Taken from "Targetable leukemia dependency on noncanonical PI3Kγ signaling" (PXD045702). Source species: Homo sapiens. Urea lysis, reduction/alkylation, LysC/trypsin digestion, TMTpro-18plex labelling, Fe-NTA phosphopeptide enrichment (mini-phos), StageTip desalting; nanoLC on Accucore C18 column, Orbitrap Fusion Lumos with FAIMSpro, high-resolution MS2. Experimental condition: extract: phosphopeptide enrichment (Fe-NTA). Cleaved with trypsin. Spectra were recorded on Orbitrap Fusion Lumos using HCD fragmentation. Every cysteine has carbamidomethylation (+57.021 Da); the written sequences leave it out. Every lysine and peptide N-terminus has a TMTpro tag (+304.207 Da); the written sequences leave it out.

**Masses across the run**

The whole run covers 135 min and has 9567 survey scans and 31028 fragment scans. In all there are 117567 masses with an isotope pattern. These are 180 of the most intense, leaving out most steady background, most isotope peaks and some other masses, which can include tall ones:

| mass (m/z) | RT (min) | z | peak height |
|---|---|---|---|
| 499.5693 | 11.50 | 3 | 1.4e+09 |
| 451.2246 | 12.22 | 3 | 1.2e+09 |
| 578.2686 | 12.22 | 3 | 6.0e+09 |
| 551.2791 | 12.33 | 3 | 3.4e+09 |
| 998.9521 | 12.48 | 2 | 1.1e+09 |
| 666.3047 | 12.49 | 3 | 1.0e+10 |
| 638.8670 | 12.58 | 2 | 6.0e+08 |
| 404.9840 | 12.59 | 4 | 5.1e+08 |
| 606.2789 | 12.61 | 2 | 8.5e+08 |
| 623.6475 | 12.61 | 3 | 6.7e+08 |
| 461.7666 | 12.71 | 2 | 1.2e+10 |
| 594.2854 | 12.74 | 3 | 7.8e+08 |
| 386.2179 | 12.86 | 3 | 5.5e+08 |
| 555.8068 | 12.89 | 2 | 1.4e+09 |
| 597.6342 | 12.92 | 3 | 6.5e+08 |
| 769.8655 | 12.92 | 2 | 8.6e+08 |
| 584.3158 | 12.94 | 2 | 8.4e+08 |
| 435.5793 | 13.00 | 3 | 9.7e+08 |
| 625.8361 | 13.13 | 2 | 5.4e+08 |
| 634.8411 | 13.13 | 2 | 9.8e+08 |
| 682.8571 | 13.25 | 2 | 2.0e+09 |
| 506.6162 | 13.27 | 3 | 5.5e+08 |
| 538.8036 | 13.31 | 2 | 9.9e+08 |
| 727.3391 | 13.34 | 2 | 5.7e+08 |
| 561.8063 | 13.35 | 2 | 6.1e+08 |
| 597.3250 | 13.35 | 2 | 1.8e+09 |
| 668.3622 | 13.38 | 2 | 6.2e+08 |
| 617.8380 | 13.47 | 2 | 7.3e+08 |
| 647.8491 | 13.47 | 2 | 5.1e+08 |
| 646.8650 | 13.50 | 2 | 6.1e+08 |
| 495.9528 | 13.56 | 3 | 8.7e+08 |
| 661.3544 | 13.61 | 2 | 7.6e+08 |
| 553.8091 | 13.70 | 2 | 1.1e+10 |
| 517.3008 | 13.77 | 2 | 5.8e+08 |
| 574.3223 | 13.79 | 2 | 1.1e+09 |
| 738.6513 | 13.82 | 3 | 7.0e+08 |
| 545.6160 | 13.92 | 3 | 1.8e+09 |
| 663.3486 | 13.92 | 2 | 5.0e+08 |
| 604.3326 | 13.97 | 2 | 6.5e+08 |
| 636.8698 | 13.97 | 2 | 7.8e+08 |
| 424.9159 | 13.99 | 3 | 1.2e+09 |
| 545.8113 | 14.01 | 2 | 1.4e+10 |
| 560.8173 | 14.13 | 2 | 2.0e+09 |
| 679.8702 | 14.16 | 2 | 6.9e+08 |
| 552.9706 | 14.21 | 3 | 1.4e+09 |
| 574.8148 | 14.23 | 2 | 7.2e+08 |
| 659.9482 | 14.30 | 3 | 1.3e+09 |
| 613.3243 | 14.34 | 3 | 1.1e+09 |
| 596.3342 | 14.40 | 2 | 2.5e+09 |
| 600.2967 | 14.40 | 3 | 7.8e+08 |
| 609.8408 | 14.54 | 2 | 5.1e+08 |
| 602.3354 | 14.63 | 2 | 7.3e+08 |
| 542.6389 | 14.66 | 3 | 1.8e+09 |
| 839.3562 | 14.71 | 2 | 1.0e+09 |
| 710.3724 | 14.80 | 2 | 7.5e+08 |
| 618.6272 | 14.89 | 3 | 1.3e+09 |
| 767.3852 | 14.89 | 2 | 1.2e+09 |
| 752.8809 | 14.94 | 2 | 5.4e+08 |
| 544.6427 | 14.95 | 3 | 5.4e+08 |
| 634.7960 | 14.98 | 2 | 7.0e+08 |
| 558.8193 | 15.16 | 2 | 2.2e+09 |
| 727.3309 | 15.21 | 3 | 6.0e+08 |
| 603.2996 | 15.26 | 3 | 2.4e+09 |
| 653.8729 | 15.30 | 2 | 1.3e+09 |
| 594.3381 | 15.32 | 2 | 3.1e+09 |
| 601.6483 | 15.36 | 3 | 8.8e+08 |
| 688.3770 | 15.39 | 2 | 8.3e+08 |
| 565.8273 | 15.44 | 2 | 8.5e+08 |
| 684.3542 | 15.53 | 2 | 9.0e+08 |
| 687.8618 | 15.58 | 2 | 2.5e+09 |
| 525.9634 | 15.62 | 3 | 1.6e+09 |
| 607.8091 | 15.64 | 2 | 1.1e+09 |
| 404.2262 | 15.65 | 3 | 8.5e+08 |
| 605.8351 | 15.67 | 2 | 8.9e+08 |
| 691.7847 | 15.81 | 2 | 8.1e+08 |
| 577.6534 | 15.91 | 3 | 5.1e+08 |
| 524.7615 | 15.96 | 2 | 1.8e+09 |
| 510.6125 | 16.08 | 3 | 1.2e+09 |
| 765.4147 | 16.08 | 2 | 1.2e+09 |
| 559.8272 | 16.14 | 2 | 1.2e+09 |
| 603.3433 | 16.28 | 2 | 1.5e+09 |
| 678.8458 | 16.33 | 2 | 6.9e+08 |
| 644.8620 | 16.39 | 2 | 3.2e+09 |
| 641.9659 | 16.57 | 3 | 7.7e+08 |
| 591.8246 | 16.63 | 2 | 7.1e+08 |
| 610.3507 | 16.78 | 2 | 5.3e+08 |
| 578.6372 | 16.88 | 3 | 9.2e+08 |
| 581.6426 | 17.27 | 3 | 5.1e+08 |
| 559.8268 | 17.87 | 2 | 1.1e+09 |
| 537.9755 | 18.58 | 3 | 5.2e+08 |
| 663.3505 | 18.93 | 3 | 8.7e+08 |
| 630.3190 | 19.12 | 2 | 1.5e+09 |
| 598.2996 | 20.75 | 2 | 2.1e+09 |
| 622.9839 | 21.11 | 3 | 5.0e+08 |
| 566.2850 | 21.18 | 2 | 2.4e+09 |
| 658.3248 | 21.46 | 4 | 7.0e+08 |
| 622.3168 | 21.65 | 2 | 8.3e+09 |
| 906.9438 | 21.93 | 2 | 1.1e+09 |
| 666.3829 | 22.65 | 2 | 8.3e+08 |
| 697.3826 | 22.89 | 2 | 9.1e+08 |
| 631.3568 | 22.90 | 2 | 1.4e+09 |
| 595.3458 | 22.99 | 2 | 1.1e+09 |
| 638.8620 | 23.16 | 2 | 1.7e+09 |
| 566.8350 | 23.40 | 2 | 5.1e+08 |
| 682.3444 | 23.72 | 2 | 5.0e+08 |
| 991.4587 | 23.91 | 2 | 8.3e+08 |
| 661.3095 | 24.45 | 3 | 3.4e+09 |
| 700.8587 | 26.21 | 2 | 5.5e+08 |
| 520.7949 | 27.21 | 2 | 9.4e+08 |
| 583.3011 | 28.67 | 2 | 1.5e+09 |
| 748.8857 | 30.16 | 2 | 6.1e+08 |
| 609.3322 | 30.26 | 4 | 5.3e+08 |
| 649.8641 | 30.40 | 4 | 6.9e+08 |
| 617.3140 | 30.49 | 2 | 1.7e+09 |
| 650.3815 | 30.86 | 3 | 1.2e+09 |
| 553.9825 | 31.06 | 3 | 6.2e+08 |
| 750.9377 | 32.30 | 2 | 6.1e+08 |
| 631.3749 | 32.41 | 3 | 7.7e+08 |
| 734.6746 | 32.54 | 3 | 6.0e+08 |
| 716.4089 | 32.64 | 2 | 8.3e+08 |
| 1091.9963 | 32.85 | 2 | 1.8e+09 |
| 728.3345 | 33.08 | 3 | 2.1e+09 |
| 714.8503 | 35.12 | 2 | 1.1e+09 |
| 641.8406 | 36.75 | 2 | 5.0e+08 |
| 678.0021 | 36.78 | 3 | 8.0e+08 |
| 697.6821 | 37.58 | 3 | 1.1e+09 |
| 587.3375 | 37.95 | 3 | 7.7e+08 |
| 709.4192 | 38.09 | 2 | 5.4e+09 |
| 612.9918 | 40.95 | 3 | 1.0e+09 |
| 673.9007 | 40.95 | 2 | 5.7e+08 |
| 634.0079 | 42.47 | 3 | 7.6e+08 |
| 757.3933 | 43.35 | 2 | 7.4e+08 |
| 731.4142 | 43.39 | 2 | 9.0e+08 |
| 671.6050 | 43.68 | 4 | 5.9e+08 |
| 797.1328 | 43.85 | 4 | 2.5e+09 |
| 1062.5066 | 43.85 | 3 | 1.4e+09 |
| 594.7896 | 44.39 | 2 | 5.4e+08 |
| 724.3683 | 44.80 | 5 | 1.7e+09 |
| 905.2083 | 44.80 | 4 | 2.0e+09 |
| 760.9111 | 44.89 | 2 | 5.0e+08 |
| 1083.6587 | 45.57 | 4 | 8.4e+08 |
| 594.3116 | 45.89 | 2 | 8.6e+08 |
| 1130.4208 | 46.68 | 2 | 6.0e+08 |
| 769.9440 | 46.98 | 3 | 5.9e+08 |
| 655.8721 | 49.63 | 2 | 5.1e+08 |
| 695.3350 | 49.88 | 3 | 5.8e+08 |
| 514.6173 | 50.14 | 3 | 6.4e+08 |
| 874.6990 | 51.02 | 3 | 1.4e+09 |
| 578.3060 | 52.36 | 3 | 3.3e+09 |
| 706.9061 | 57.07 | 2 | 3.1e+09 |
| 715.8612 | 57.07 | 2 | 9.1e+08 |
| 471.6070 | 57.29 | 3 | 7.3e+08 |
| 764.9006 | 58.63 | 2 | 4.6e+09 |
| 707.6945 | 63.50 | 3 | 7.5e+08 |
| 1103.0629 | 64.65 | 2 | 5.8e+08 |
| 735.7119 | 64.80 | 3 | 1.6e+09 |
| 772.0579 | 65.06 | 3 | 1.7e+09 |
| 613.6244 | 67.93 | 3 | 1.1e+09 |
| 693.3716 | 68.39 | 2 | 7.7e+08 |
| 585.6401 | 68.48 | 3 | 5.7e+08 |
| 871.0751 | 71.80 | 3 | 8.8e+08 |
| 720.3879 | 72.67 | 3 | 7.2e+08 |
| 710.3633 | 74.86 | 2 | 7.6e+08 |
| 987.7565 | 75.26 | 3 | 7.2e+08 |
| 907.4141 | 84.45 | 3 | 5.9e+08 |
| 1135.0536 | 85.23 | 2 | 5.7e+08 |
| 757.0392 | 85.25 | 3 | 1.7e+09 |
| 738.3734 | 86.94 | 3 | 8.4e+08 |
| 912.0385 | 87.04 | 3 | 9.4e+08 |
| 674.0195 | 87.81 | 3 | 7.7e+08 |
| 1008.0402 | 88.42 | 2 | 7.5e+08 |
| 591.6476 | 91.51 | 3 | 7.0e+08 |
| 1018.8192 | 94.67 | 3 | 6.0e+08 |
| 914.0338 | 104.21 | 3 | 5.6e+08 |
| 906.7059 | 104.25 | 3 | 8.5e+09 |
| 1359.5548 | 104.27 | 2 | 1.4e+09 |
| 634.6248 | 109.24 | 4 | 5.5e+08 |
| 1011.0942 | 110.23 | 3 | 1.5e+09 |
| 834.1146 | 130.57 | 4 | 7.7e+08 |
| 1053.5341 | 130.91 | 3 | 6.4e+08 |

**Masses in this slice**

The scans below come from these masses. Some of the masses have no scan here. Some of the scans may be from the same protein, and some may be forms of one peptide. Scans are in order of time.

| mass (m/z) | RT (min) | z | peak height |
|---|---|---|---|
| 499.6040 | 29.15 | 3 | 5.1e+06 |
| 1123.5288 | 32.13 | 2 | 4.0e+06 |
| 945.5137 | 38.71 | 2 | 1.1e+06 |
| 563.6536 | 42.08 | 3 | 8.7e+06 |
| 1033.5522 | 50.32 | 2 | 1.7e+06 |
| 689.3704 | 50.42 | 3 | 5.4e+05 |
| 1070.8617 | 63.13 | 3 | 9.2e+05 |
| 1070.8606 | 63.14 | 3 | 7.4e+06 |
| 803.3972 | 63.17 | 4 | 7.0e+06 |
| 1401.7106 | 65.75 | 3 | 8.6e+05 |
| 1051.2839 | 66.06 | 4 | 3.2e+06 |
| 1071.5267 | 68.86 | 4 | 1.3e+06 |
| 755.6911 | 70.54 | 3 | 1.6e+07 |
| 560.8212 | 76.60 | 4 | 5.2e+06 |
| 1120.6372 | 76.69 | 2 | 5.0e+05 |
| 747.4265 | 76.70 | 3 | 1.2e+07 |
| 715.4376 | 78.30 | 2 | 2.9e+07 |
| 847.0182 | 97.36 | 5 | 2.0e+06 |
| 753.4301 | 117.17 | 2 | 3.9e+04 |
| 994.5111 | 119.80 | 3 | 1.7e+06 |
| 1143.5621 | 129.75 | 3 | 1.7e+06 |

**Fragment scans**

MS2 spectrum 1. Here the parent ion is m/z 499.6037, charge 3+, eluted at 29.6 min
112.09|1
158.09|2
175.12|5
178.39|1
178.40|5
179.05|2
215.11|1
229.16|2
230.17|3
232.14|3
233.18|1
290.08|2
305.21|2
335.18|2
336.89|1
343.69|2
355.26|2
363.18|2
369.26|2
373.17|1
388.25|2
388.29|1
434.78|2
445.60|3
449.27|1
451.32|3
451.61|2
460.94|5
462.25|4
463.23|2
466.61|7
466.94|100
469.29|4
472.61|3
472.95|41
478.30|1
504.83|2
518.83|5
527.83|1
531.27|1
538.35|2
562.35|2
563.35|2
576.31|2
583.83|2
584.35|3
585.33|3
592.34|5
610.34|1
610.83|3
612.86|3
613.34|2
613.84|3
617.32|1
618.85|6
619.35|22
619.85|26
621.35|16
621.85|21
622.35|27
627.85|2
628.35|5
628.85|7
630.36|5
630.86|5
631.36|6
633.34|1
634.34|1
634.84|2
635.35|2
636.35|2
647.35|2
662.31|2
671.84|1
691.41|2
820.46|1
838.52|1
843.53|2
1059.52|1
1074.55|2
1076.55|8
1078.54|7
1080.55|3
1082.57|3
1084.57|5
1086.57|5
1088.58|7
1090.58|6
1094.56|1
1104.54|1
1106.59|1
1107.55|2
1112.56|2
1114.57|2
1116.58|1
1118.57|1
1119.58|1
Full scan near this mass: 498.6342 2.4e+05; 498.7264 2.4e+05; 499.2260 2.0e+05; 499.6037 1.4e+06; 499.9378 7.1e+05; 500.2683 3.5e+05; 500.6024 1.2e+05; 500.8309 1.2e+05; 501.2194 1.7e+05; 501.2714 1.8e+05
Suggested sequence: KMS[+79.9663]VMGR (prob. 0.99)
Matched peaks: {"precursor-H3PO4+++": 466.94, "b4-H3PO4++": 518.83, "y1": 175.12, "y4": 462.25, "b3-H3PO4++": 469.29, "y2": 232.14, "b6-H3PO4++": 612.86, "b5-H3PO4++": 584.35, "y6-H3PO4": 662.31, "b1++": 369.26, "y1-NH3": 158.09, "tag ion": 305.21, "y3": 363.18, "b2++": 434.78, "y2-NH3": 215.11, "y5-H3PO4": 531.27, "immonium R-NH3": 112.09}

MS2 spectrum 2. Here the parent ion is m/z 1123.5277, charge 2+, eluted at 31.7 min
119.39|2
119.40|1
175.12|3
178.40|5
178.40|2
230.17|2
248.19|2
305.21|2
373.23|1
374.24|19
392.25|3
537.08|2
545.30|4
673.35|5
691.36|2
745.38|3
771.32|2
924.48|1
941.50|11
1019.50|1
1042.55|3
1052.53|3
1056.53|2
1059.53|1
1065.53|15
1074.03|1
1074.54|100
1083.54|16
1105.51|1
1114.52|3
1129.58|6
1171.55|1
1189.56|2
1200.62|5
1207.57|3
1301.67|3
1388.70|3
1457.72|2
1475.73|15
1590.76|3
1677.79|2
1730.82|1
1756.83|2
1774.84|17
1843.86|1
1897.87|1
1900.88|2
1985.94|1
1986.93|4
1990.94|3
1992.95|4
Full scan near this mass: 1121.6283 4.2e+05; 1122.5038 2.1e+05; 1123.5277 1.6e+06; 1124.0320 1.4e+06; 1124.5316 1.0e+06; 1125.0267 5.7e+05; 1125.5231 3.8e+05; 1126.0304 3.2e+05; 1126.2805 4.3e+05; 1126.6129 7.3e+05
Suggested sequence: S[+79.9663]PSDSSTASTPVAEQIER (prob. 0.99)
Matched peaks: {"precursor-H3PO4++": 1074.54, "y17": 1774.84, "y14": 1475.73, "y8": 941.50, "y10": 1129.58, "b4-H3PO4": 673.35, "y11": 1200.62, "y4": 545.30, "y9": 1042.55, "y1": 175.12, "y12": 1301.67, "y13": 1388.70, "precursor-H2O++": 1114.52, "y6": 745.38, "b10-H3PO4": 1207.57, "y15": 1590.76, "b4": 771.32, "y17-H2O": 1756.83, "tag ion": 305.21, "y14-H2O": 1457.72, "y16": 1677.79, "b8-H3PO4": 1019.50, "y8-NH3": 924.48}

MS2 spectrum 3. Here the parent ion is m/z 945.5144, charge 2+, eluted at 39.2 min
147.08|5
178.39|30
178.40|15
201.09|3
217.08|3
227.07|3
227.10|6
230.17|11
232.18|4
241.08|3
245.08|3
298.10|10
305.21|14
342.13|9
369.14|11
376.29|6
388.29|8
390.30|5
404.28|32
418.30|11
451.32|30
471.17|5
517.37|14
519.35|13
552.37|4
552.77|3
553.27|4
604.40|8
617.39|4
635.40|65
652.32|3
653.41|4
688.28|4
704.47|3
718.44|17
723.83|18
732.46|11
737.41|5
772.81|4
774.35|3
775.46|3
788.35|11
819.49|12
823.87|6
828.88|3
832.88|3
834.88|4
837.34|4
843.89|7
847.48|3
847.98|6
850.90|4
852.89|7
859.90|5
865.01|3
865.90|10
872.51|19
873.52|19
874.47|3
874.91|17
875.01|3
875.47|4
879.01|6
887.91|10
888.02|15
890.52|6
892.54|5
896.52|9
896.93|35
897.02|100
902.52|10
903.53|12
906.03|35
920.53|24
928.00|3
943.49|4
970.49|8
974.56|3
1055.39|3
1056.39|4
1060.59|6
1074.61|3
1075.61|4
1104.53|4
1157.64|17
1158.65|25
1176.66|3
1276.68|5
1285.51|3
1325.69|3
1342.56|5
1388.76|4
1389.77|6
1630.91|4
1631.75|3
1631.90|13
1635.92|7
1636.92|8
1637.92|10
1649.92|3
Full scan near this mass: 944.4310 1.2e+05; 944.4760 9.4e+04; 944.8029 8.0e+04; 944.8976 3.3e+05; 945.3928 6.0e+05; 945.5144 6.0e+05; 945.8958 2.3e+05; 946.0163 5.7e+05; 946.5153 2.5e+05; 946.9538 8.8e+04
Suggested sequence: VLSQSTPGT[+79.9663]PSK (prob. 0.99)
Matched peaks: {"y3": 635.40, "b1": 404.28, "y1": 451.32, "b6": 920.53, "y6-H3PO4 iso1": 873.52, "y6-H3PO4": 872.51, "y4-H3PO4": 718.44, "b9-H3PO4": 1157.64, "b2": 517.37, "tag ion": 305.21, "b5": 819.49, "b6-H2O iso1": 903.53, "b4": 732.46, "b6-H2O": 902.52, "precursor-H3PO4++": 896.52, "y6": 970.49, "b3": 604.40, "y8-H3PO4": 1060.59, "y11-H3PO4 iso1": 1389.77, "a1": 376.29, "a6": 892.54, "y3-H2O": 617.39, "b8 iso1": 1075.61, "y11-H3PO4": 1388.76, "b8": 1074.61, "y5-H3PO4": 775.46}

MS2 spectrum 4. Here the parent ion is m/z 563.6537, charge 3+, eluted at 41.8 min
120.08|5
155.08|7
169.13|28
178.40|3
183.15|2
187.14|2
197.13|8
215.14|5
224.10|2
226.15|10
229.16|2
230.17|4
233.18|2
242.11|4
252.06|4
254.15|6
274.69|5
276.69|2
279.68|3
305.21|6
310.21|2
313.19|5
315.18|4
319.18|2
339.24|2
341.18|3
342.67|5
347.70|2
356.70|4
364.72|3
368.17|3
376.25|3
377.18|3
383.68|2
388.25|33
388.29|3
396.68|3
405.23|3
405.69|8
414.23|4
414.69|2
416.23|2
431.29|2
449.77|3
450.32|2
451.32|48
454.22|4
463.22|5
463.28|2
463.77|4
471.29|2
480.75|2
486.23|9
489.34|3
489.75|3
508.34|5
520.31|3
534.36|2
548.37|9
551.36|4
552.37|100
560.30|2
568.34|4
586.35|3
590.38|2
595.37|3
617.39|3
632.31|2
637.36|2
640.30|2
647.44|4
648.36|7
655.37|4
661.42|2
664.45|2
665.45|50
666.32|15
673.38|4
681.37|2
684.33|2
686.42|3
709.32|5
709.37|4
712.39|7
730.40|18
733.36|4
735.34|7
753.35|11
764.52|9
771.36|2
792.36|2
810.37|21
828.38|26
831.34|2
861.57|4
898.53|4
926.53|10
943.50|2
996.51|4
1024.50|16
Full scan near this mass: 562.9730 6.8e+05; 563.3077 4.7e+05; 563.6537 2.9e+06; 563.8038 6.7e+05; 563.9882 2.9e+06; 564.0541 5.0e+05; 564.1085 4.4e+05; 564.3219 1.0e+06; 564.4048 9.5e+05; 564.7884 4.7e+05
Suggested sequence: T[+79.9663]PTSGPVITK (prob. 0.99)
Matched peaks: {"y2": 552.37, "y3": 665.45, "y1": 451.32, "internal PV-CO": 169.13, "b5": 828.38, "b5-H2O": 810.37, "b5-H3PO4": 730.40, "b7": 1024.50, "b3-H2O": 666.32, "b4-H2O": 753.35, "b7-H3PO4": 926.53, "b1": 486.23, "y4": 764.52, "internal PV": 197.13, "internal GP": 155.08, "internal GPV": 254.15, "tag ion": 305.21, "internal IT": 215.14, "a7": 996.51, "y3-H2O": 647.44, "internal SGP": 242.11, "y5": 861.57, "b4-H3PO4": 673.38, "b3-H3PO4": 586.35, "internal SGPV": 341.18, "y5++": 431.29, "b3": 684.33, "y2++": 276.69, "internal IT-CO": 187.14, "y2-H2O": 534.36, "internal SGP-H2O": 224.10, "internal PVI": 310.21, "b4": 771.36}

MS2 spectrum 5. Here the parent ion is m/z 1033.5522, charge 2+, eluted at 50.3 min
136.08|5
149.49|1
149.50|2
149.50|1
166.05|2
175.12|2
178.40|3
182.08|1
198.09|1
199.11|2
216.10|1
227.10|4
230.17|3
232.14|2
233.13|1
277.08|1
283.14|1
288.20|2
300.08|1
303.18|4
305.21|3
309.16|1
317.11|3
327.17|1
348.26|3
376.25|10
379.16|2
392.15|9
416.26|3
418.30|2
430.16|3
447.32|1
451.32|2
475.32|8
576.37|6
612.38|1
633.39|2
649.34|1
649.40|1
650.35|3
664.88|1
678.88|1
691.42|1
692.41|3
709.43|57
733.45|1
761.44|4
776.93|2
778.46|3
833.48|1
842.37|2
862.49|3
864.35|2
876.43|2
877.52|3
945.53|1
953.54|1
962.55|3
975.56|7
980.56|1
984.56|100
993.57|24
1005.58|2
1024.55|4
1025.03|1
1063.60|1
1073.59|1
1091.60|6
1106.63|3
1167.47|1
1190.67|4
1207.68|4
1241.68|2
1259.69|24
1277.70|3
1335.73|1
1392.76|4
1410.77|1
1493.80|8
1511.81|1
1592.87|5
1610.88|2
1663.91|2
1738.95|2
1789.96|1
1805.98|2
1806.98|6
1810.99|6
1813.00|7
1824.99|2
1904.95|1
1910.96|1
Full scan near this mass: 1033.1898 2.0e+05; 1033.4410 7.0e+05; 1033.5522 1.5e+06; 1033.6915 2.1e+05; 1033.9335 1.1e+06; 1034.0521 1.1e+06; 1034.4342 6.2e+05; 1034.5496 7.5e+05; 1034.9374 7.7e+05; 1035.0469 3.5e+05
Suggested sequence: AVTGQTTQVS[+79.9663]PPVIAGR (prob. 0.99)
Matched peaks: {"precursor-H3PO4++": 984.56, "y7": 709.43, "b10-H3PO4": 1259.69, "b1": 376.25, "b2": 475.32, "y15-H3PO4": 1493.80, "b3": 576.37, "b8": 1091.60, "y16-H3PO4": 1592.87, "y14-H3PO4": 1392.76, "y12-H3PO4": 1207.68, "b9": 1190.67, "b5": 761.44, "y3": 303.18, "precursor-H2O++": 1024.55, "b6": 862.49, "y9-H3PO4": 877.52, "y7-NH3": 692.41, "y11-H3PO4": 1106.63, "y4": 416.26, "y8-H3PO4": 778.46, "tag ion": 305.21, "a1": 348.26, "y1": 175.12, "y2": 232.14, "y8": 876.43, "b4": 633.39, "y10-H3PO4": 1005.58, "y6": 612.38, "precursor-NH3++": 1025.03, "a8": 1063.60, "b8-H2O": 1073.59, "b7-H2O": 945.53, "a2": 447.32, "a5": 733.45, "y13-H3PO4": 1335.73}

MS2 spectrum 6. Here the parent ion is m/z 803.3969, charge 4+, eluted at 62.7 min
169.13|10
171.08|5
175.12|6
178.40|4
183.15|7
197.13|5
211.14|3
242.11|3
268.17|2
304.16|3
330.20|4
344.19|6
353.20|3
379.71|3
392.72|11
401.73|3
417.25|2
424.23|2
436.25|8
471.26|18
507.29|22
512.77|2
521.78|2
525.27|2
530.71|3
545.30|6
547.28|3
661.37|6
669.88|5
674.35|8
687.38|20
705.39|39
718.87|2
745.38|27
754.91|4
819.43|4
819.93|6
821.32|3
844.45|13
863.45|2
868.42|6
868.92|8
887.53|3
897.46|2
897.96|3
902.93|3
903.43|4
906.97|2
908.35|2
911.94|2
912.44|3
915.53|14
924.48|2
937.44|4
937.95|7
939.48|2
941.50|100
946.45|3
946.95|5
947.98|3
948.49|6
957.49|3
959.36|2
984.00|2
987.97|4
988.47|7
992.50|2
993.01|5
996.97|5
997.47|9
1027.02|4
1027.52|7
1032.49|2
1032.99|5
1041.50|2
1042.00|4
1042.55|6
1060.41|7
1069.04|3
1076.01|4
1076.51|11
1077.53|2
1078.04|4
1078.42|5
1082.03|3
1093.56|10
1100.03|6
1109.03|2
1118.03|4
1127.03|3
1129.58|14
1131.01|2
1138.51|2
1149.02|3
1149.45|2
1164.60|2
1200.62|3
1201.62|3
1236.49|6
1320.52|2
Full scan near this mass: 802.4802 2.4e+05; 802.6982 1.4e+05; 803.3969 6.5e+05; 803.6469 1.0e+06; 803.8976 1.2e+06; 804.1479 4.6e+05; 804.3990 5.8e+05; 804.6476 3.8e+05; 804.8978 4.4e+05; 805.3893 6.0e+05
Against scan 2, the neutral mass is about 964.52 Da heavier. Recurring here: scan 2's y1, y4, y6, y8, y9, y10 and y11.
Suggested sequence: MAPTPIPTRS[+79.9663]PSDSSTASTPVAEQIER (prob. 0.85); alternatively MAPTPIPT[+79.9663]RSPSDSSTASTPVAEQIER (prob. 0.10)
These differ only in where the modification sits.
Matched peaks, taking the likeliest candidate: {"y8": 941.50, "b4": 705.39, "y6": 745.38, "b2": 507.29, "b4-H2O": 687.38, "y8++": 471.26, "b6": 915.53, "y10": 1129.58, "y7": 844.45, "b18-NH3++": 1076.51, "internal PV-CO": 169.13, "b16-NH3++": 997.47, "y5": 674.35, "b13++ iso1": 868.92, "b1": 436.25, "internal PI-CO": 183.15, "y9": 1042.55, "y1": 175.12, "y4": 545.30, "b13++": 868.42, "b13-H3PO4++ iso1": 819.93, "b17-NH3++": 1032.99, "internal PV": 197.13, "b15-H2O++ iso1": 946.95, "b10-H3PO4++": 669.88, "b16-H2O++": 996.97, "b18-H2O++": 1076.01, "b14-H2O++ iso1": 903.43, "b17++ iso1": 1042.00, "b13-H3PO4++": 819.43, "y11 iso1": 1201.62, "y11": 1200.62, "b14-H2O++": 902.93, "b15-H2O++": 946.45, "b14++ iso1": 912.44, "internal PI": 211.14, "b19-NH3++": 1127.03, "y2": 304.16, "a6": 887.53, "internal PVA": 268.17, "b17++": 1041.50, "y3": 417.25, "y8-NH3": 924.48, "b14++": 911.94, "y9-H2O++": 512.77, "y9++": 521.78, "b17-H2O++": 1032.49, "b10++": 718.87, "b17-H3PO4++": 992.50, "internal PVAEQ": 525.27}

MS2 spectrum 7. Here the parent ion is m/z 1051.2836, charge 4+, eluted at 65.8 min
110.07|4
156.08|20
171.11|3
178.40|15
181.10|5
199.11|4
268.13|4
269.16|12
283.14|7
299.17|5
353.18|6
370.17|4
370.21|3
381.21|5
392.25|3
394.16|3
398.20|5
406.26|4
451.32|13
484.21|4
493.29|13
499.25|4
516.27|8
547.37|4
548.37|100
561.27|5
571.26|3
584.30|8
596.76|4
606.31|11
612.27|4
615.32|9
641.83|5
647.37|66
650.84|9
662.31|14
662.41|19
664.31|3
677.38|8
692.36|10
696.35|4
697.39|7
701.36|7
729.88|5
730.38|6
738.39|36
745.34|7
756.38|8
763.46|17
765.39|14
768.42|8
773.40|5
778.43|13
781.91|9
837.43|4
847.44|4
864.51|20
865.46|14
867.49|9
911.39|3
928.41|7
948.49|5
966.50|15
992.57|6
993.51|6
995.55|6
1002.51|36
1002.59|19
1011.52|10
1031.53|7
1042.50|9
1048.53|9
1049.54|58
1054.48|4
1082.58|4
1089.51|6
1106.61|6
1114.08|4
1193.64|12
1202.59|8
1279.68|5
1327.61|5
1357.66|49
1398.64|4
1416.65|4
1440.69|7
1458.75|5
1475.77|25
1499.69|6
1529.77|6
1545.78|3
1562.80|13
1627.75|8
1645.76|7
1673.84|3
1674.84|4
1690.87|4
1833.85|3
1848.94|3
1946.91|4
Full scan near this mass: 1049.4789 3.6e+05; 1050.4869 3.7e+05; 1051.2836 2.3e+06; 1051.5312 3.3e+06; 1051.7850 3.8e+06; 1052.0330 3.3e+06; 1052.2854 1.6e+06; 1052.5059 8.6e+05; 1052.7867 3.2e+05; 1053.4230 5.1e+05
Suggested sequence: STPSTSTT[+79.9663]PTATQPTSLGQLAVQSPGQSNQTTNPK (prob. 0.98)
Matched peaks: {"y2": 548.37, "b8-H3PO4": 1049.54, "y11++": 738.39, "y11": 1475.77, "y5": 864.51, "y3": 662.41, "y4": 763.46, "b7": 966.50, "b6": 865.46, "b5": 778.43, "y1": 451.32, "b2": 493.29, "y12": 1562.80, "y8": 1193.64, "y12++": 781.91, "b4": 677.38, "internal PTSLGQ": 584.30, "b13-H2O": 1627.75, "internal PGQ": 283.14, "b13": 1645.76, "y11-NH3++ iso1": 730.38, "y7": 1106.61, "y6": 992.57, "b12-H2O": 1499.69, "b10-H2O": 1327.61, "internal TP-H2O": 181.10, "y11-NH3++": 729.88, "y11-NH3": 1458.75, "y12-NH3++": 773.40, "internal ATQP": 398.20, "internal LGQ": 299.17, "b7-H2O": 948.49, "internal QSPG": 370.17, "internal PGQSNQ": 612.27, "y13": 1690.87, "b11-H2O": 1398.64, "b6-H2O": 847.44, "internal TP": 199.11, "internal PTATQ": 499.25, "y13-NH3++": 837.43, "b11": 1416.65, "internal PGQSN": 484.21, "y13-NH3 iso1": 1674.84, "internal GQLA": 370.21, "b1": 392.25, "y12-NH3": 1545.78, "internal LG": 171.11, "y13-NH3": 1673.84}

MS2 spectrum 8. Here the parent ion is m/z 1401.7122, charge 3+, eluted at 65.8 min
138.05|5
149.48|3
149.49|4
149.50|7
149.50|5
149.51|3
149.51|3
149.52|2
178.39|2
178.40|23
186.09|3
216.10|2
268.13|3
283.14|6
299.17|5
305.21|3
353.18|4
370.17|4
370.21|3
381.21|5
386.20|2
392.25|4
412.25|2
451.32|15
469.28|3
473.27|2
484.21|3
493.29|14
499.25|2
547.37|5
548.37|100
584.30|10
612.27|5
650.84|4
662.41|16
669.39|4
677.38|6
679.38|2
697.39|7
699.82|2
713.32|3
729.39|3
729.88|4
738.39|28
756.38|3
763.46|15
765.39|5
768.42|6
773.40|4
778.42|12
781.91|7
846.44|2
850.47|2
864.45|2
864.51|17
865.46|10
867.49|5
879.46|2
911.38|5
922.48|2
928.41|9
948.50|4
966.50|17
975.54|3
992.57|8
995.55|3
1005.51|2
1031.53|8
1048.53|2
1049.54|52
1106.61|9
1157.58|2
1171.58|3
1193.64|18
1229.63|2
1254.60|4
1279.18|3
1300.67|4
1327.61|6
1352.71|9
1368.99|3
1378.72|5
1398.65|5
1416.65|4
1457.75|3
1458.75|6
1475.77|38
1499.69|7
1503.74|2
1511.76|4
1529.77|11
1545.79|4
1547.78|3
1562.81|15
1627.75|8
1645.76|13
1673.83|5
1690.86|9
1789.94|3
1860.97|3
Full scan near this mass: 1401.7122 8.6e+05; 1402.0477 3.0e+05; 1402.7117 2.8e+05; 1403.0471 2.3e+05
Suggested sequence: STPSTSTT[+79.9663]PTATQPTSLGQLAVQSPGQSNQTTNPK with an M+1 precursor (prob. 0.98)
Matched peaks: {"y2": 548.37, "b8-H3PO4": 1049.54, "y11": 1475.77, "y11++": 738.39, "y8": 1193.64, "b7": 966.50, "y5": 864.51, "y3": 662.41, "y1": 451.32, "y12": 1562.81, "y4": 763.46, "b2": 493.29, "b13": 1645.76, "b5": 778.42, "b6": 865.46, "internal PTSLGQ": 584.30, "y7": 1106.61, "y13": 1690.86, "b13-H2O": 1627.75, "y6": 992.57, "y12++": 781.91, "b12-H2O": 1499.69, "b10-H2O": 1327.61, "b4": 677.38, "y11-NH3": 1458.75, "internal PGQ": 283.14, "y13-NH3": 1673.83, "internal PGQSNQ": 612.27, "y10": 1378.72, "internal LGQ": 299.17, "b11-H2O": 1398.65, "b1": 392.25, "b11": 1416.65, "internal QSPG": 370.17, "y12-NH3++": 773.40, "y11-NH3++": 729.88, "b7-H2O": 948.50, "y12-NH3": 1545.79, "tag ion": 305.21, "y22++": 1279.18, "internal GQ": 186.09, "y14": 1789.94, "y6-NH3": 975.54, "internal PGQSN": 484.21, "y11-H2O++": 729.39, "b13-H3PO4": 1547.78, "y15": 1860.97, "internal GQLA": 370.21, "internal SLGQ": 386.20, "internal PTATQ": 499.25, "internal QS": 216.10, "internal LGQL": 412.25, "y15-NH3++": 922.48}

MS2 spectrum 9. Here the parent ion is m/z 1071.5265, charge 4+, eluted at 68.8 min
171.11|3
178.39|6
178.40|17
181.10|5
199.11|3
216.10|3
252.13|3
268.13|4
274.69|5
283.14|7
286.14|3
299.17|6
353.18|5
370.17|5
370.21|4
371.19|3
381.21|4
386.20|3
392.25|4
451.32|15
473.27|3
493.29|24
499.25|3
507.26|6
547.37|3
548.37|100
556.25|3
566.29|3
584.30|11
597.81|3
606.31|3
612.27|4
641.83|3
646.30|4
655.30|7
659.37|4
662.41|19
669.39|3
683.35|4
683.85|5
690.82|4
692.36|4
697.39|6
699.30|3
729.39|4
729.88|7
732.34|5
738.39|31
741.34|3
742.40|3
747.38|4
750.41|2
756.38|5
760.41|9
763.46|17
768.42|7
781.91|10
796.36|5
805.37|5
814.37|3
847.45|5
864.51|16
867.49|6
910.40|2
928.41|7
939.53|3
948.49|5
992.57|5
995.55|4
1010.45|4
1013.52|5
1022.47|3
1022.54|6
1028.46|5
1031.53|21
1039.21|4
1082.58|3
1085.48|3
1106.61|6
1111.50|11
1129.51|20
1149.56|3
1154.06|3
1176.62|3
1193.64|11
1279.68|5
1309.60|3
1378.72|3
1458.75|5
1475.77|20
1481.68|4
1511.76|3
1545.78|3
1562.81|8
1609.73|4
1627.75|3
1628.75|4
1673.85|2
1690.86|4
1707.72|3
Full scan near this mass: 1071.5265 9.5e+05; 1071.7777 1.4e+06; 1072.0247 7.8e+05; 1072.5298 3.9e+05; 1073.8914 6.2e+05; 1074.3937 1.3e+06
Suggested sequence: STPS[+79.9663]TSTT[+79.9663]PTATQPTSLGQLAVQSPGQSNQTTNPK with an M+1 precursor (prob. 0.60); alternatively STPST[+79.9663]STT[+79.9663]PTATQPTSLGQLAVQSPGQSNQTTNPK with an M+1 precursor (prob. 0.10); alternatively STPSTS[+79.9663]TT[+79.9663]PTATQPTSLGQLAVQSPGQSNQTTNPK with an M+1 precursor (prob. 0.10)
These differ only in where the modification sits.
Matched peaks, taking the likeliest candidate: {"y2": 548.37, "y11++": 738.39, "b2": 493.29, "y11": 1475.77, "b8-H3PO4": 1129.51, "y3": 662.41, "y4": 763.46, "y5": 864.51, "y1": 451.32, "y8": 1193.64, "internal PTSLGQ": 584.30, "y12++": 781.91, "b5-H3PO4": 760.41, "y12": 1562.81, "y11-NH3++": 729.88, "internal PGQ": 283.14, "y7": 1106.61, "internal LGQ": 299.17, "y6": 992.57, "b7-H3PO4": 948.49, "y11-NH3": 1458.75, "b6-H3PO4": 847.45, "internal QSPG": 370.17, "y2++": 274.69, "internal TP-H2O": 181.10, "b7-H2O": 1028.46, "b4-H3PO4": 659.37, "internal PGQSNQ": 612.27, "internal PTS-H2O": 268.13, "b1": 392.25, "y13": 1690.86, "internal GQLA": 370.21, "y11-H2O++": 729.39, "b13-H3PO4 iso1": 1628.75, "internal PTATQ": 499.25, "internal PTS": 286.14, "y8-NH3": 1176.62, "internal LG": 171.11, "internal TP": 199.11, "y12-NH3": 1545.78, "b13-H3PO4": 1627.75, "internal SLGQ": 386.20, "y10": 1378.72, "b13-H2O": 1707.72, "internal QS": 216.10, "internal PTAT": 371.19, "y13-NH3": 1673.85}

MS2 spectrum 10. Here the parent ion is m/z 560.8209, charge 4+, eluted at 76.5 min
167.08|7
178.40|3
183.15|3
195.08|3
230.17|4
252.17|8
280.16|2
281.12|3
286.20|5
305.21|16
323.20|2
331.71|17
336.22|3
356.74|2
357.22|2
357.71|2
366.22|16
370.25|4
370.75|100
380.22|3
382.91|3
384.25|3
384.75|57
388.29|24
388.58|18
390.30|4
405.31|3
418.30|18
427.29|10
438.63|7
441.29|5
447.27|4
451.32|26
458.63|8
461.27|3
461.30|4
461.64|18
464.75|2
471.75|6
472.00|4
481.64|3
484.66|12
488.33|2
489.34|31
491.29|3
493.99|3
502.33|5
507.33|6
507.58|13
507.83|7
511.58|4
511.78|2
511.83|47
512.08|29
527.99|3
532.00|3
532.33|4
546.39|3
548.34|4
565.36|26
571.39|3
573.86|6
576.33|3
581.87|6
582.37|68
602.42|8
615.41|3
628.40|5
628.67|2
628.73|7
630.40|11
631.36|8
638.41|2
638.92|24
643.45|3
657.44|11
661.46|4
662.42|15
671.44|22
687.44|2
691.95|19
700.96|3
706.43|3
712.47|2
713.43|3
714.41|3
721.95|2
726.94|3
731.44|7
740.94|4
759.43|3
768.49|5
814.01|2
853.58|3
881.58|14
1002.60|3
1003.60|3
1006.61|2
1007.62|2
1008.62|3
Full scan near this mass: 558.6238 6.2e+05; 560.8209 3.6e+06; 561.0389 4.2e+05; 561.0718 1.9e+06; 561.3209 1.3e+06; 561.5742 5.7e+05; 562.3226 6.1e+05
Suggested sequence: IAIS[+79.9663]PLKS[+79.9663]PNK (prob. 0.99)
Matched peaks: {"y5-H3PO4++": 582.37, "b2": 489.34, "y2": 565.36, "y1": 451.32, "y6-H3PO4++": 638.92, "b4-H3PO4": 671.44, "b1": 418.30, "y3++": 331.71, "tag ion": 305.21, "y4-H3PO4++": 366.22, "y3": 662.42, "b6-H3PO4": 881.58, "b7-H3PO4++": 657.44, "y5++": 631.36, "b3": 602.42, "y4-H3PO4": 731.44, "b5-H3PO4": 768.49, "y2-NH3": 548.34, "b8-H3PO4++": 740.94, "a1": 390.30, "internal PLK": 643.45, "y7+++": 491.29, "b7++": 706.43, "y3-NH3++": 323.20, "y7-H3PO4++": 687.44}

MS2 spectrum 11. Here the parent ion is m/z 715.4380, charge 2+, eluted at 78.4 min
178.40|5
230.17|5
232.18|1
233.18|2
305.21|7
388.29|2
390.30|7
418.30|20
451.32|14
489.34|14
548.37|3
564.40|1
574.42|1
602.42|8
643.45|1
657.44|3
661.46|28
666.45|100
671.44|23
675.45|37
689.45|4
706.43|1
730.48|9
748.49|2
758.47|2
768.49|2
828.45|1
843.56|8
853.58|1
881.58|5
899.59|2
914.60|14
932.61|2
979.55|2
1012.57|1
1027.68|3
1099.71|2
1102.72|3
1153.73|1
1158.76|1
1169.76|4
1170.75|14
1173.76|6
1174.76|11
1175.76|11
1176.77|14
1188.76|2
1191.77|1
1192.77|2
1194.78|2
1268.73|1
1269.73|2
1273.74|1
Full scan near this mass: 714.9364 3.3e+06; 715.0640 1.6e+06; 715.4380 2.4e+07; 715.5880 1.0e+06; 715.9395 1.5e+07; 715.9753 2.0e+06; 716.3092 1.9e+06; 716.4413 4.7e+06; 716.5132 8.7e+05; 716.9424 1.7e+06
Relative to scan 10, this peptide measures about 810.39 Da lighter. The peaks in common include scan 10's b1, b2, b3 and y1.
Suggested sequence: IAIS[+79.9663]PLK (prob. 0.99)
Matched peaks: {"precursor-H3PO4++": 666.45, "y3": 661.46, "b4-H3PO4": 671.44, "b1": 418.30, "y6-H3PO4": 914.60, "y1": 451.32, "b2": 489.34, "y4-H3PO4": 730.48, "b3": 602.42, "y5-H3PO4": 843.56, "a1": 390.30, "tag ion": 305.21, "b6-H3PO4": 881.58, "b5-H3PO4": 768.49, "b6": 979.55, "y2": 564.40, "y3-H2O": 643.45, "precursor-H2O++": 706.43, "a3": 574.42, "y4": 828.45, "y6": 1012.57}

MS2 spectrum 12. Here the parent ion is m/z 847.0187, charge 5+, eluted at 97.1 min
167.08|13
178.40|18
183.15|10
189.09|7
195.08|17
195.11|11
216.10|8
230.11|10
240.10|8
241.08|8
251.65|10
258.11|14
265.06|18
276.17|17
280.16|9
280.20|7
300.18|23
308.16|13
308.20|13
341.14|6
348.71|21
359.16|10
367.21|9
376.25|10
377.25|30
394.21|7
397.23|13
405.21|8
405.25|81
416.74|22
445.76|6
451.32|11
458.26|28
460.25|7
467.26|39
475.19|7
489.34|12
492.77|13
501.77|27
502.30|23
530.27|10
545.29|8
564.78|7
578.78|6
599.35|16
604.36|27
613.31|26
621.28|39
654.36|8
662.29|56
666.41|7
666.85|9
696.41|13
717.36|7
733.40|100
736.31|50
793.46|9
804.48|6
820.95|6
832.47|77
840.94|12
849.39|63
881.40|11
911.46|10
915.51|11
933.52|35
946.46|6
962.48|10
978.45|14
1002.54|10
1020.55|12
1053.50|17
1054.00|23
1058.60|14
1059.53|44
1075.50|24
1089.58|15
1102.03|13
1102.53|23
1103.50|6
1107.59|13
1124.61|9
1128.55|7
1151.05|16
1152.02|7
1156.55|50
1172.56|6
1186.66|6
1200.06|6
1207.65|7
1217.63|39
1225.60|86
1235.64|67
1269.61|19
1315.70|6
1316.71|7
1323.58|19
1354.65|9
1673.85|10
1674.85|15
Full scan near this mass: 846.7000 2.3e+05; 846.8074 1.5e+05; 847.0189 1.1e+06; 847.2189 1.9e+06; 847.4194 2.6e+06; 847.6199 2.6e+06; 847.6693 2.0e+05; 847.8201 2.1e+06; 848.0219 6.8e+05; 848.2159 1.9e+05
Suggested sequence: ALDEVTSSQPPPLPPPPPPAQETQEPS[+79.9663]PILDSEETR (prob. 0.99)
Matched peaks: {"b4": 733.40, "y11-H3PO4": 1225.60, "internal PPPL": 405.25, "b5": 832.47, "b9": 1235.64, "y7": 849.39, "y11++": 662.29, "y6": 736.31, "y9": 1059.53, "y5": 621.28, "b9-H2O": 1217.63, "b6": 933.52, "b3": 604.36, "y11-H3PO4++": 613.31, "y19-H3PO4++ iso1": 1054.00, "y20-H3PO4++ iso1": 1102.53, "internal PPPLP": 502.30, "y11": 1323.58, "internal PS[+79.9663]": 265.06, "y2": 276.17, "y19-H3PO4++": 1053.50, "internal PPPLPP": 599.35, "b8-H2O": 1089.58, "internal QE": 258.11, "internal PPL": 308.20, "y20-H3PO4++": 1102.03, "b8": 1107.59, "b7": 1020.55, "b2": 489.34, "b6-H2O": 915.51, "internal PP": 195.11, "y8": 962.48, "internal TQ": 230.11, "y9++": 530.27, "internal QET": 359.16, "b1": 376.25, "b7-H2O": 1002.54, "y12-H3PO4": 1354.65, "internal QE-H2O": 240.10, "internal SQ": 216.10, "y3": 405.21, "internal PPAQ": 394.21, "internal PPPPA": 460.25, "a9": 1207.65, "internal PS[+79.9663]PI": 475.19, "internal TS": 189.09, "y10-H3PO4": 1128.55, "y10-H3PO4++": 564.78, "internal QET-H2O": 341.14, "a5": 804.48}

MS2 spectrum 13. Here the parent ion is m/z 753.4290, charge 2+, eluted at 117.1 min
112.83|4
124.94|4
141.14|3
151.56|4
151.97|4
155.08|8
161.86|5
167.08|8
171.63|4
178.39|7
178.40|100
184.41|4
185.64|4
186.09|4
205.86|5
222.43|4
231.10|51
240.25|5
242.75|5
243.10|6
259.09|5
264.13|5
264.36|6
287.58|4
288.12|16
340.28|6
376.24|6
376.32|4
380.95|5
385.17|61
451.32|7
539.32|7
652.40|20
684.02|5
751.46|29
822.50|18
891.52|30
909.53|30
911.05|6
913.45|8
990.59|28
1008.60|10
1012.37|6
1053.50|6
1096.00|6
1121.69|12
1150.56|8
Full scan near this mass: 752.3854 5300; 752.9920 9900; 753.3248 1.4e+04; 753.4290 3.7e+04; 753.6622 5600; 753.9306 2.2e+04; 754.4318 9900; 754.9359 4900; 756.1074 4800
Suggested sequence: SFLVASVLPGPD (prob. 0.99)
Matched peaks: {"y4": 385.17, "y2": 231.10, "b6-H2O": 891.52, "b6": 909.53, "b4": 751.46, "b7-H2O": 990.59, "b3": 652.40, "b5": 822.50, "y3": 288.12, "b8": 1121.69, "b7": 1008.60, "internal PG": 155.08, "b2": 539.32}

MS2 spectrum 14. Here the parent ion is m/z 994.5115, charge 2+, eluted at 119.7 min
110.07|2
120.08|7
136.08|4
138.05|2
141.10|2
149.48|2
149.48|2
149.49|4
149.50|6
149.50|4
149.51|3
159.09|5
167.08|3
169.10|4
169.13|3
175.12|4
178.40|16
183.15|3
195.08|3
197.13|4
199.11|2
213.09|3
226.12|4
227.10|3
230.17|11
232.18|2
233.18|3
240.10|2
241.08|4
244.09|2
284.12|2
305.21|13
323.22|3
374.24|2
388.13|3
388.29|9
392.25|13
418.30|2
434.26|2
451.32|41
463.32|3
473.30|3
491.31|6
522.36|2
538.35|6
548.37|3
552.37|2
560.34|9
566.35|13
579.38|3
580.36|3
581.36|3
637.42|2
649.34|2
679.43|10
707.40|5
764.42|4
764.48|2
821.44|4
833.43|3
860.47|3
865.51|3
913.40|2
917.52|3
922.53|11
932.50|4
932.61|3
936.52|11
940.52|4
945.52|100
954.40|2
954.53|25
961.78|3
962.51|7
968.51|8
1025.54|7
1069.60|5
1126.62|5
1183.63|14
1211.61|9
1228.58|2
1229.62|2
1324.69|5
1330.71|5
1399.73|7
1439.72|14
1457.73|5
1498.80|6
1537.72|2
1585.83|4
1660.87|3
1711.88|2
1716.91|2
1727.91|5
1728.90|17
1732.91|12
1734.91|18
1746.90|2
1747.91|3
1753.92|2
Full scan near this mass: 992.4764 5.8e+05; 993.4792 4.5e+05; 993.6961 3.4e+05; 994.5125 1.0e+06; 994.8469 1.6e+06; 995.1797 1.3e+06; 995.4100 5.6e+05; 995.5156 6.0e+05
Suggested sequence: SVS[+79.9663]FGGFGWIDK (prob. 0.99)
Matched peaks: {"precursor-H3PO4++": 945.52, "y1": 451.32, "b11-H3PO4": 1439.72, "tag ion": 305.21, "y2": 566.35, "b1": 392.25, "y5": 922.53, "y3": 679.43, "b3-H3PO4": 560.34, "b9-H3PO4": 1211.61, "b7-H3PO4": 968.51, "immonium F": 120.08, "y10-H3PO4": 1399.73, "b8-H3PO4": 1025.54, "y11-H3PO4": 1498.80, "b2": 491.31, "b10-H3PO4": 1324.69, "b4-H3PO4": 707.40, "y7": 1126.62, "y6": 1069.60, "y9": 1330.71, "immonium W": 159.09, "b6-H3PO4": 821.44, "b5-H3PO4": 764.42, "y4": 865.51, "b2-H2O": 473.30, "a2": 463.32}

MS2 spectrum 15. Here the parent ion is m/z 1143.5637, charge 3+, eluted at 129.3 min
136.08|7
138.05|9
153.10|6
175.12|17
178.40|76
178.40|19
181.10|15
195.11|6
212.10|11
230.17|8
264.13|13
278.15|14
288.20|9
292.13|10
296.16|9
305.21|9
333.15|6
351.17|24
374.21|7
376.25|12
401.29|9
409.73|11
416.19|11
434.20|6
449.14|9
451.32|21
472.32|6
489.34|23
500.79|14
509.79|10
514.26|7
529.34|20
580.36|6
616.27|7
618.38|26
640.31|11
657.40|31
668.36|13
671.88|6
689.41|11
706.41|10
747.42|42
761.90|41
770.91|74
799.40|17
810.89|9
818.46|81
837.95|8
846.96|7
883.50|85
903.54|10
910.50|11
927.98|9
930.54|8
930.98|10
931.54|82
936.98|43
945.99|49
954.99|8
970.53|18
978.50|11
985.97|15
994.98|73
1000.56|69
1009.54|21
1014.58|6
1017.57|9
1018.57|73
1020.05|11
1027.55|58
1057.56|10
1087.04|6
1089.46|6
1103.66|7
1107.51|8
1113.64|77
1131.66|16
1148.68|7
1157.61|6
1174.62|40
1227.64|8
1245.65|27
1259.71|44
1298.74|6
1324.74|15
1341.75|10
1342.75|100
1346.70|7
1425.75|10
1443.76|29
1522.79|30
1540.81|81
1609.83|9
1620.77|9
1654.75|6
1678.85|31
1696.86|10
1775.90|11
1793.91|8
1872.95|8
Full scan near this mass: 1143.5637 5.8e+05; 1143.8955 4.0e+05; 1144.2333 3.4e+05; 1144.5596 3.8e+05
Suggested sequence: ALEEALSIQT[+79.9663]PPSS[+79.9663]PPTAFGSPEGAGALLR (prob. 0.80); alternatively ALEEALSIQT[+79.9663]PPS[+79.9663]SPPTAFGSPEGAGALLR (prob. 0.20)
These differ only in where the modification sits.
Matched peaks, taking the likeliest candidate: {"b10-H3PO4": 1342.75, "y9": 883.50, "b6": 931.54, "b5": 818.46, "y16": 1540.81, "b8-H2O": 1113.64, "y16++": 770.91, "b7": 1018.57, "y20++": 994.98, "b7-H2O": 1000.56, "y11": 1027.55, "y20-H3PO4++": 945.99, "b9": 1259.71, "b4": 747.42, "y16-H2O++": 761.90, "y12": 1174.62, "y7": 657.40, "y16-H2O": 1522.79, "y15": 1443.76, "y13": 1245.65, "b3": 618.38, "b2": 489.34, "y11-H2O": 1009.54, "y5": 529.34, "y10": 970.53, "y1": 175.12, "b8": 1131.66, "y20-H2O++": 985.97, "internal PPT-H2O": 278.15, "b1": 376.25, "internal FGS": 292.13, "a6": 903.54, "y15-H2O": 1425.75, "y18-H3PO4": 1696.86, "y2": 288.20, "internal PPSS[+79.9663]": 449.14, "tag ion": 305.21, "y17-H3PO4": 1609.83, "y3": 401.29, "internal PPT": 296.16, "y19-H3PO4": 1793.91, "y13-H2O": 1227.64, "a8": 1103.66, "y14": 1346.70, "internal PPTAF": 514.26, "internal PP": 195.11, "y4": 472.32}

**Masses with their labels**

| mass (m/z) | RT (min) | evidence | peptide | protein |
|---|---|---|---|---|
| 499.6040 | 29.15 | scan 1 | KMS[+79.9663]VMGR | POGZ |
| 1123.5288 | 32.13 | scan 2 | S[+79.9663]PSDSSTASTPVAEQIER | DBN1 |
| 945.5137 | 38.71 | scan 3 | VLSQSTPGT[+79.9663]PSK | LIN54 |
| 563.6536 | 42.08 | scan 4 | T[+79.9663]PTSGPVITK | LIN54 |
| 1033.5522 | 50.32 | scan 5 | AVTGQTTQVS[+79.9663]PPVIAGR | LIN54 |
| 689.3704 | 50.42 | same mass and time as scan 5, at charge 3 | AVTGQTTQVS[+79.9663]PPVIAGR | LIN54 |
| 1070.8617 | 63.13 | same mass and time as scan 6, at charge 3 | MAPTPIPTRS[+79.9663]PSDSSTASTPVAEQIER (site uncertain) | DBN1 |
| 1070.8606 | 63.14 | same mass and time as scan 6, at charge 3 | MAPTPIPTRS[+79.9663]PSDSSTASTPVAEQIER (site uncertain) | DBN1 |
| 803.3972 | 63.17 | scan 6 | MAPTPIPTRS[+79.9663]PSDSSTASTPVAEQIER (site uncertain) | DBN1 |
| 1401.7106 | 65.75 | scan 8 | STPSTSTT[+79.9663]PTATQPTSLGQLAVQSPGQSNQTTNPK with an M+1 precursor | POGZ |
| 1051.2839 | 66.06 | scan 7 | STPSTSTT[+79.9663]PTATQPTSLGQLAVQSPGQSNQTTNPK | POGZ |
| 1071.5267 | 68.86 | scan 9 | STPS[+79.9663]TSTT[+79.9663]PTATQPTSLGQLAVQSPGQSNQTTNPK with an M+1 precursor (uncertain) | POGZ, if the peptide is right |
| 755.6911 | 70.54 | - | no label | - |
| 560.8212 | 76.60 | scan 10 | IAIS[+79.9663]PLKS[+79.9663]PNK | LIN54 |
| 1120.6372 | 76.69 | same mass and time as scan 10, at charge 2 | IAIS[+79.9663]PLKS[+79.9663]PNK | LIN54 |
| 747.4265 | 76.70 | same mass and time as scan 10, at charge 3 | IAIS[+79.9663]PLKS[+79.9663]PNK | LIN54 |
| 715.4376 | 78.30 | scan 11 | IAIS[+79.9663]PLK | LIN54 |
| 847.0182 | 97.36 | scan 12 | ALDEVTSSQPPPLPPPPPPAQETQEPS[+79.9663]PILDSEETR | DBN1 |
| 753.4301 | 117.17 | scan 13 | SFLVASVLPGPD | POGZ |
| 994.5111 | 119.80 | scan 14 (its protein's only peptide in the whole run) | SVS[+79.9663]FGGFGWIDK | RAP1GAP2 (rests on one peptide) |
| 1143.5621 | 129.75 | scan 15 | ALEEALSIQT[+79.9663]PPSS[+79.9663]PPTAFGSPEGAGALLR (site uncertain) | TNIP1 |

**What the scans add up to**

- Scans 1, 7, 8 and 13: 3 peptides of Pogo transposable element with ZNF domain (POGZ, Q7Z3K3). These scans cover residues 251-285, 744-750 and 1322-1333 of its 1410 residues. Scan 9 may belong here too.
- Scans 2, 6 and 12: 3 peptides of Drebrin (DBN1, Q16643). These scans cover residues 328-390 of its 649 residues.
- Scans 3, 4, 5, 10 and 11: 5 peptides of Protein lin-54 homolog (LIN54, Q6MZP7). These scans cover residues 235-244, 255-283 and 307-317 of its 749 residues.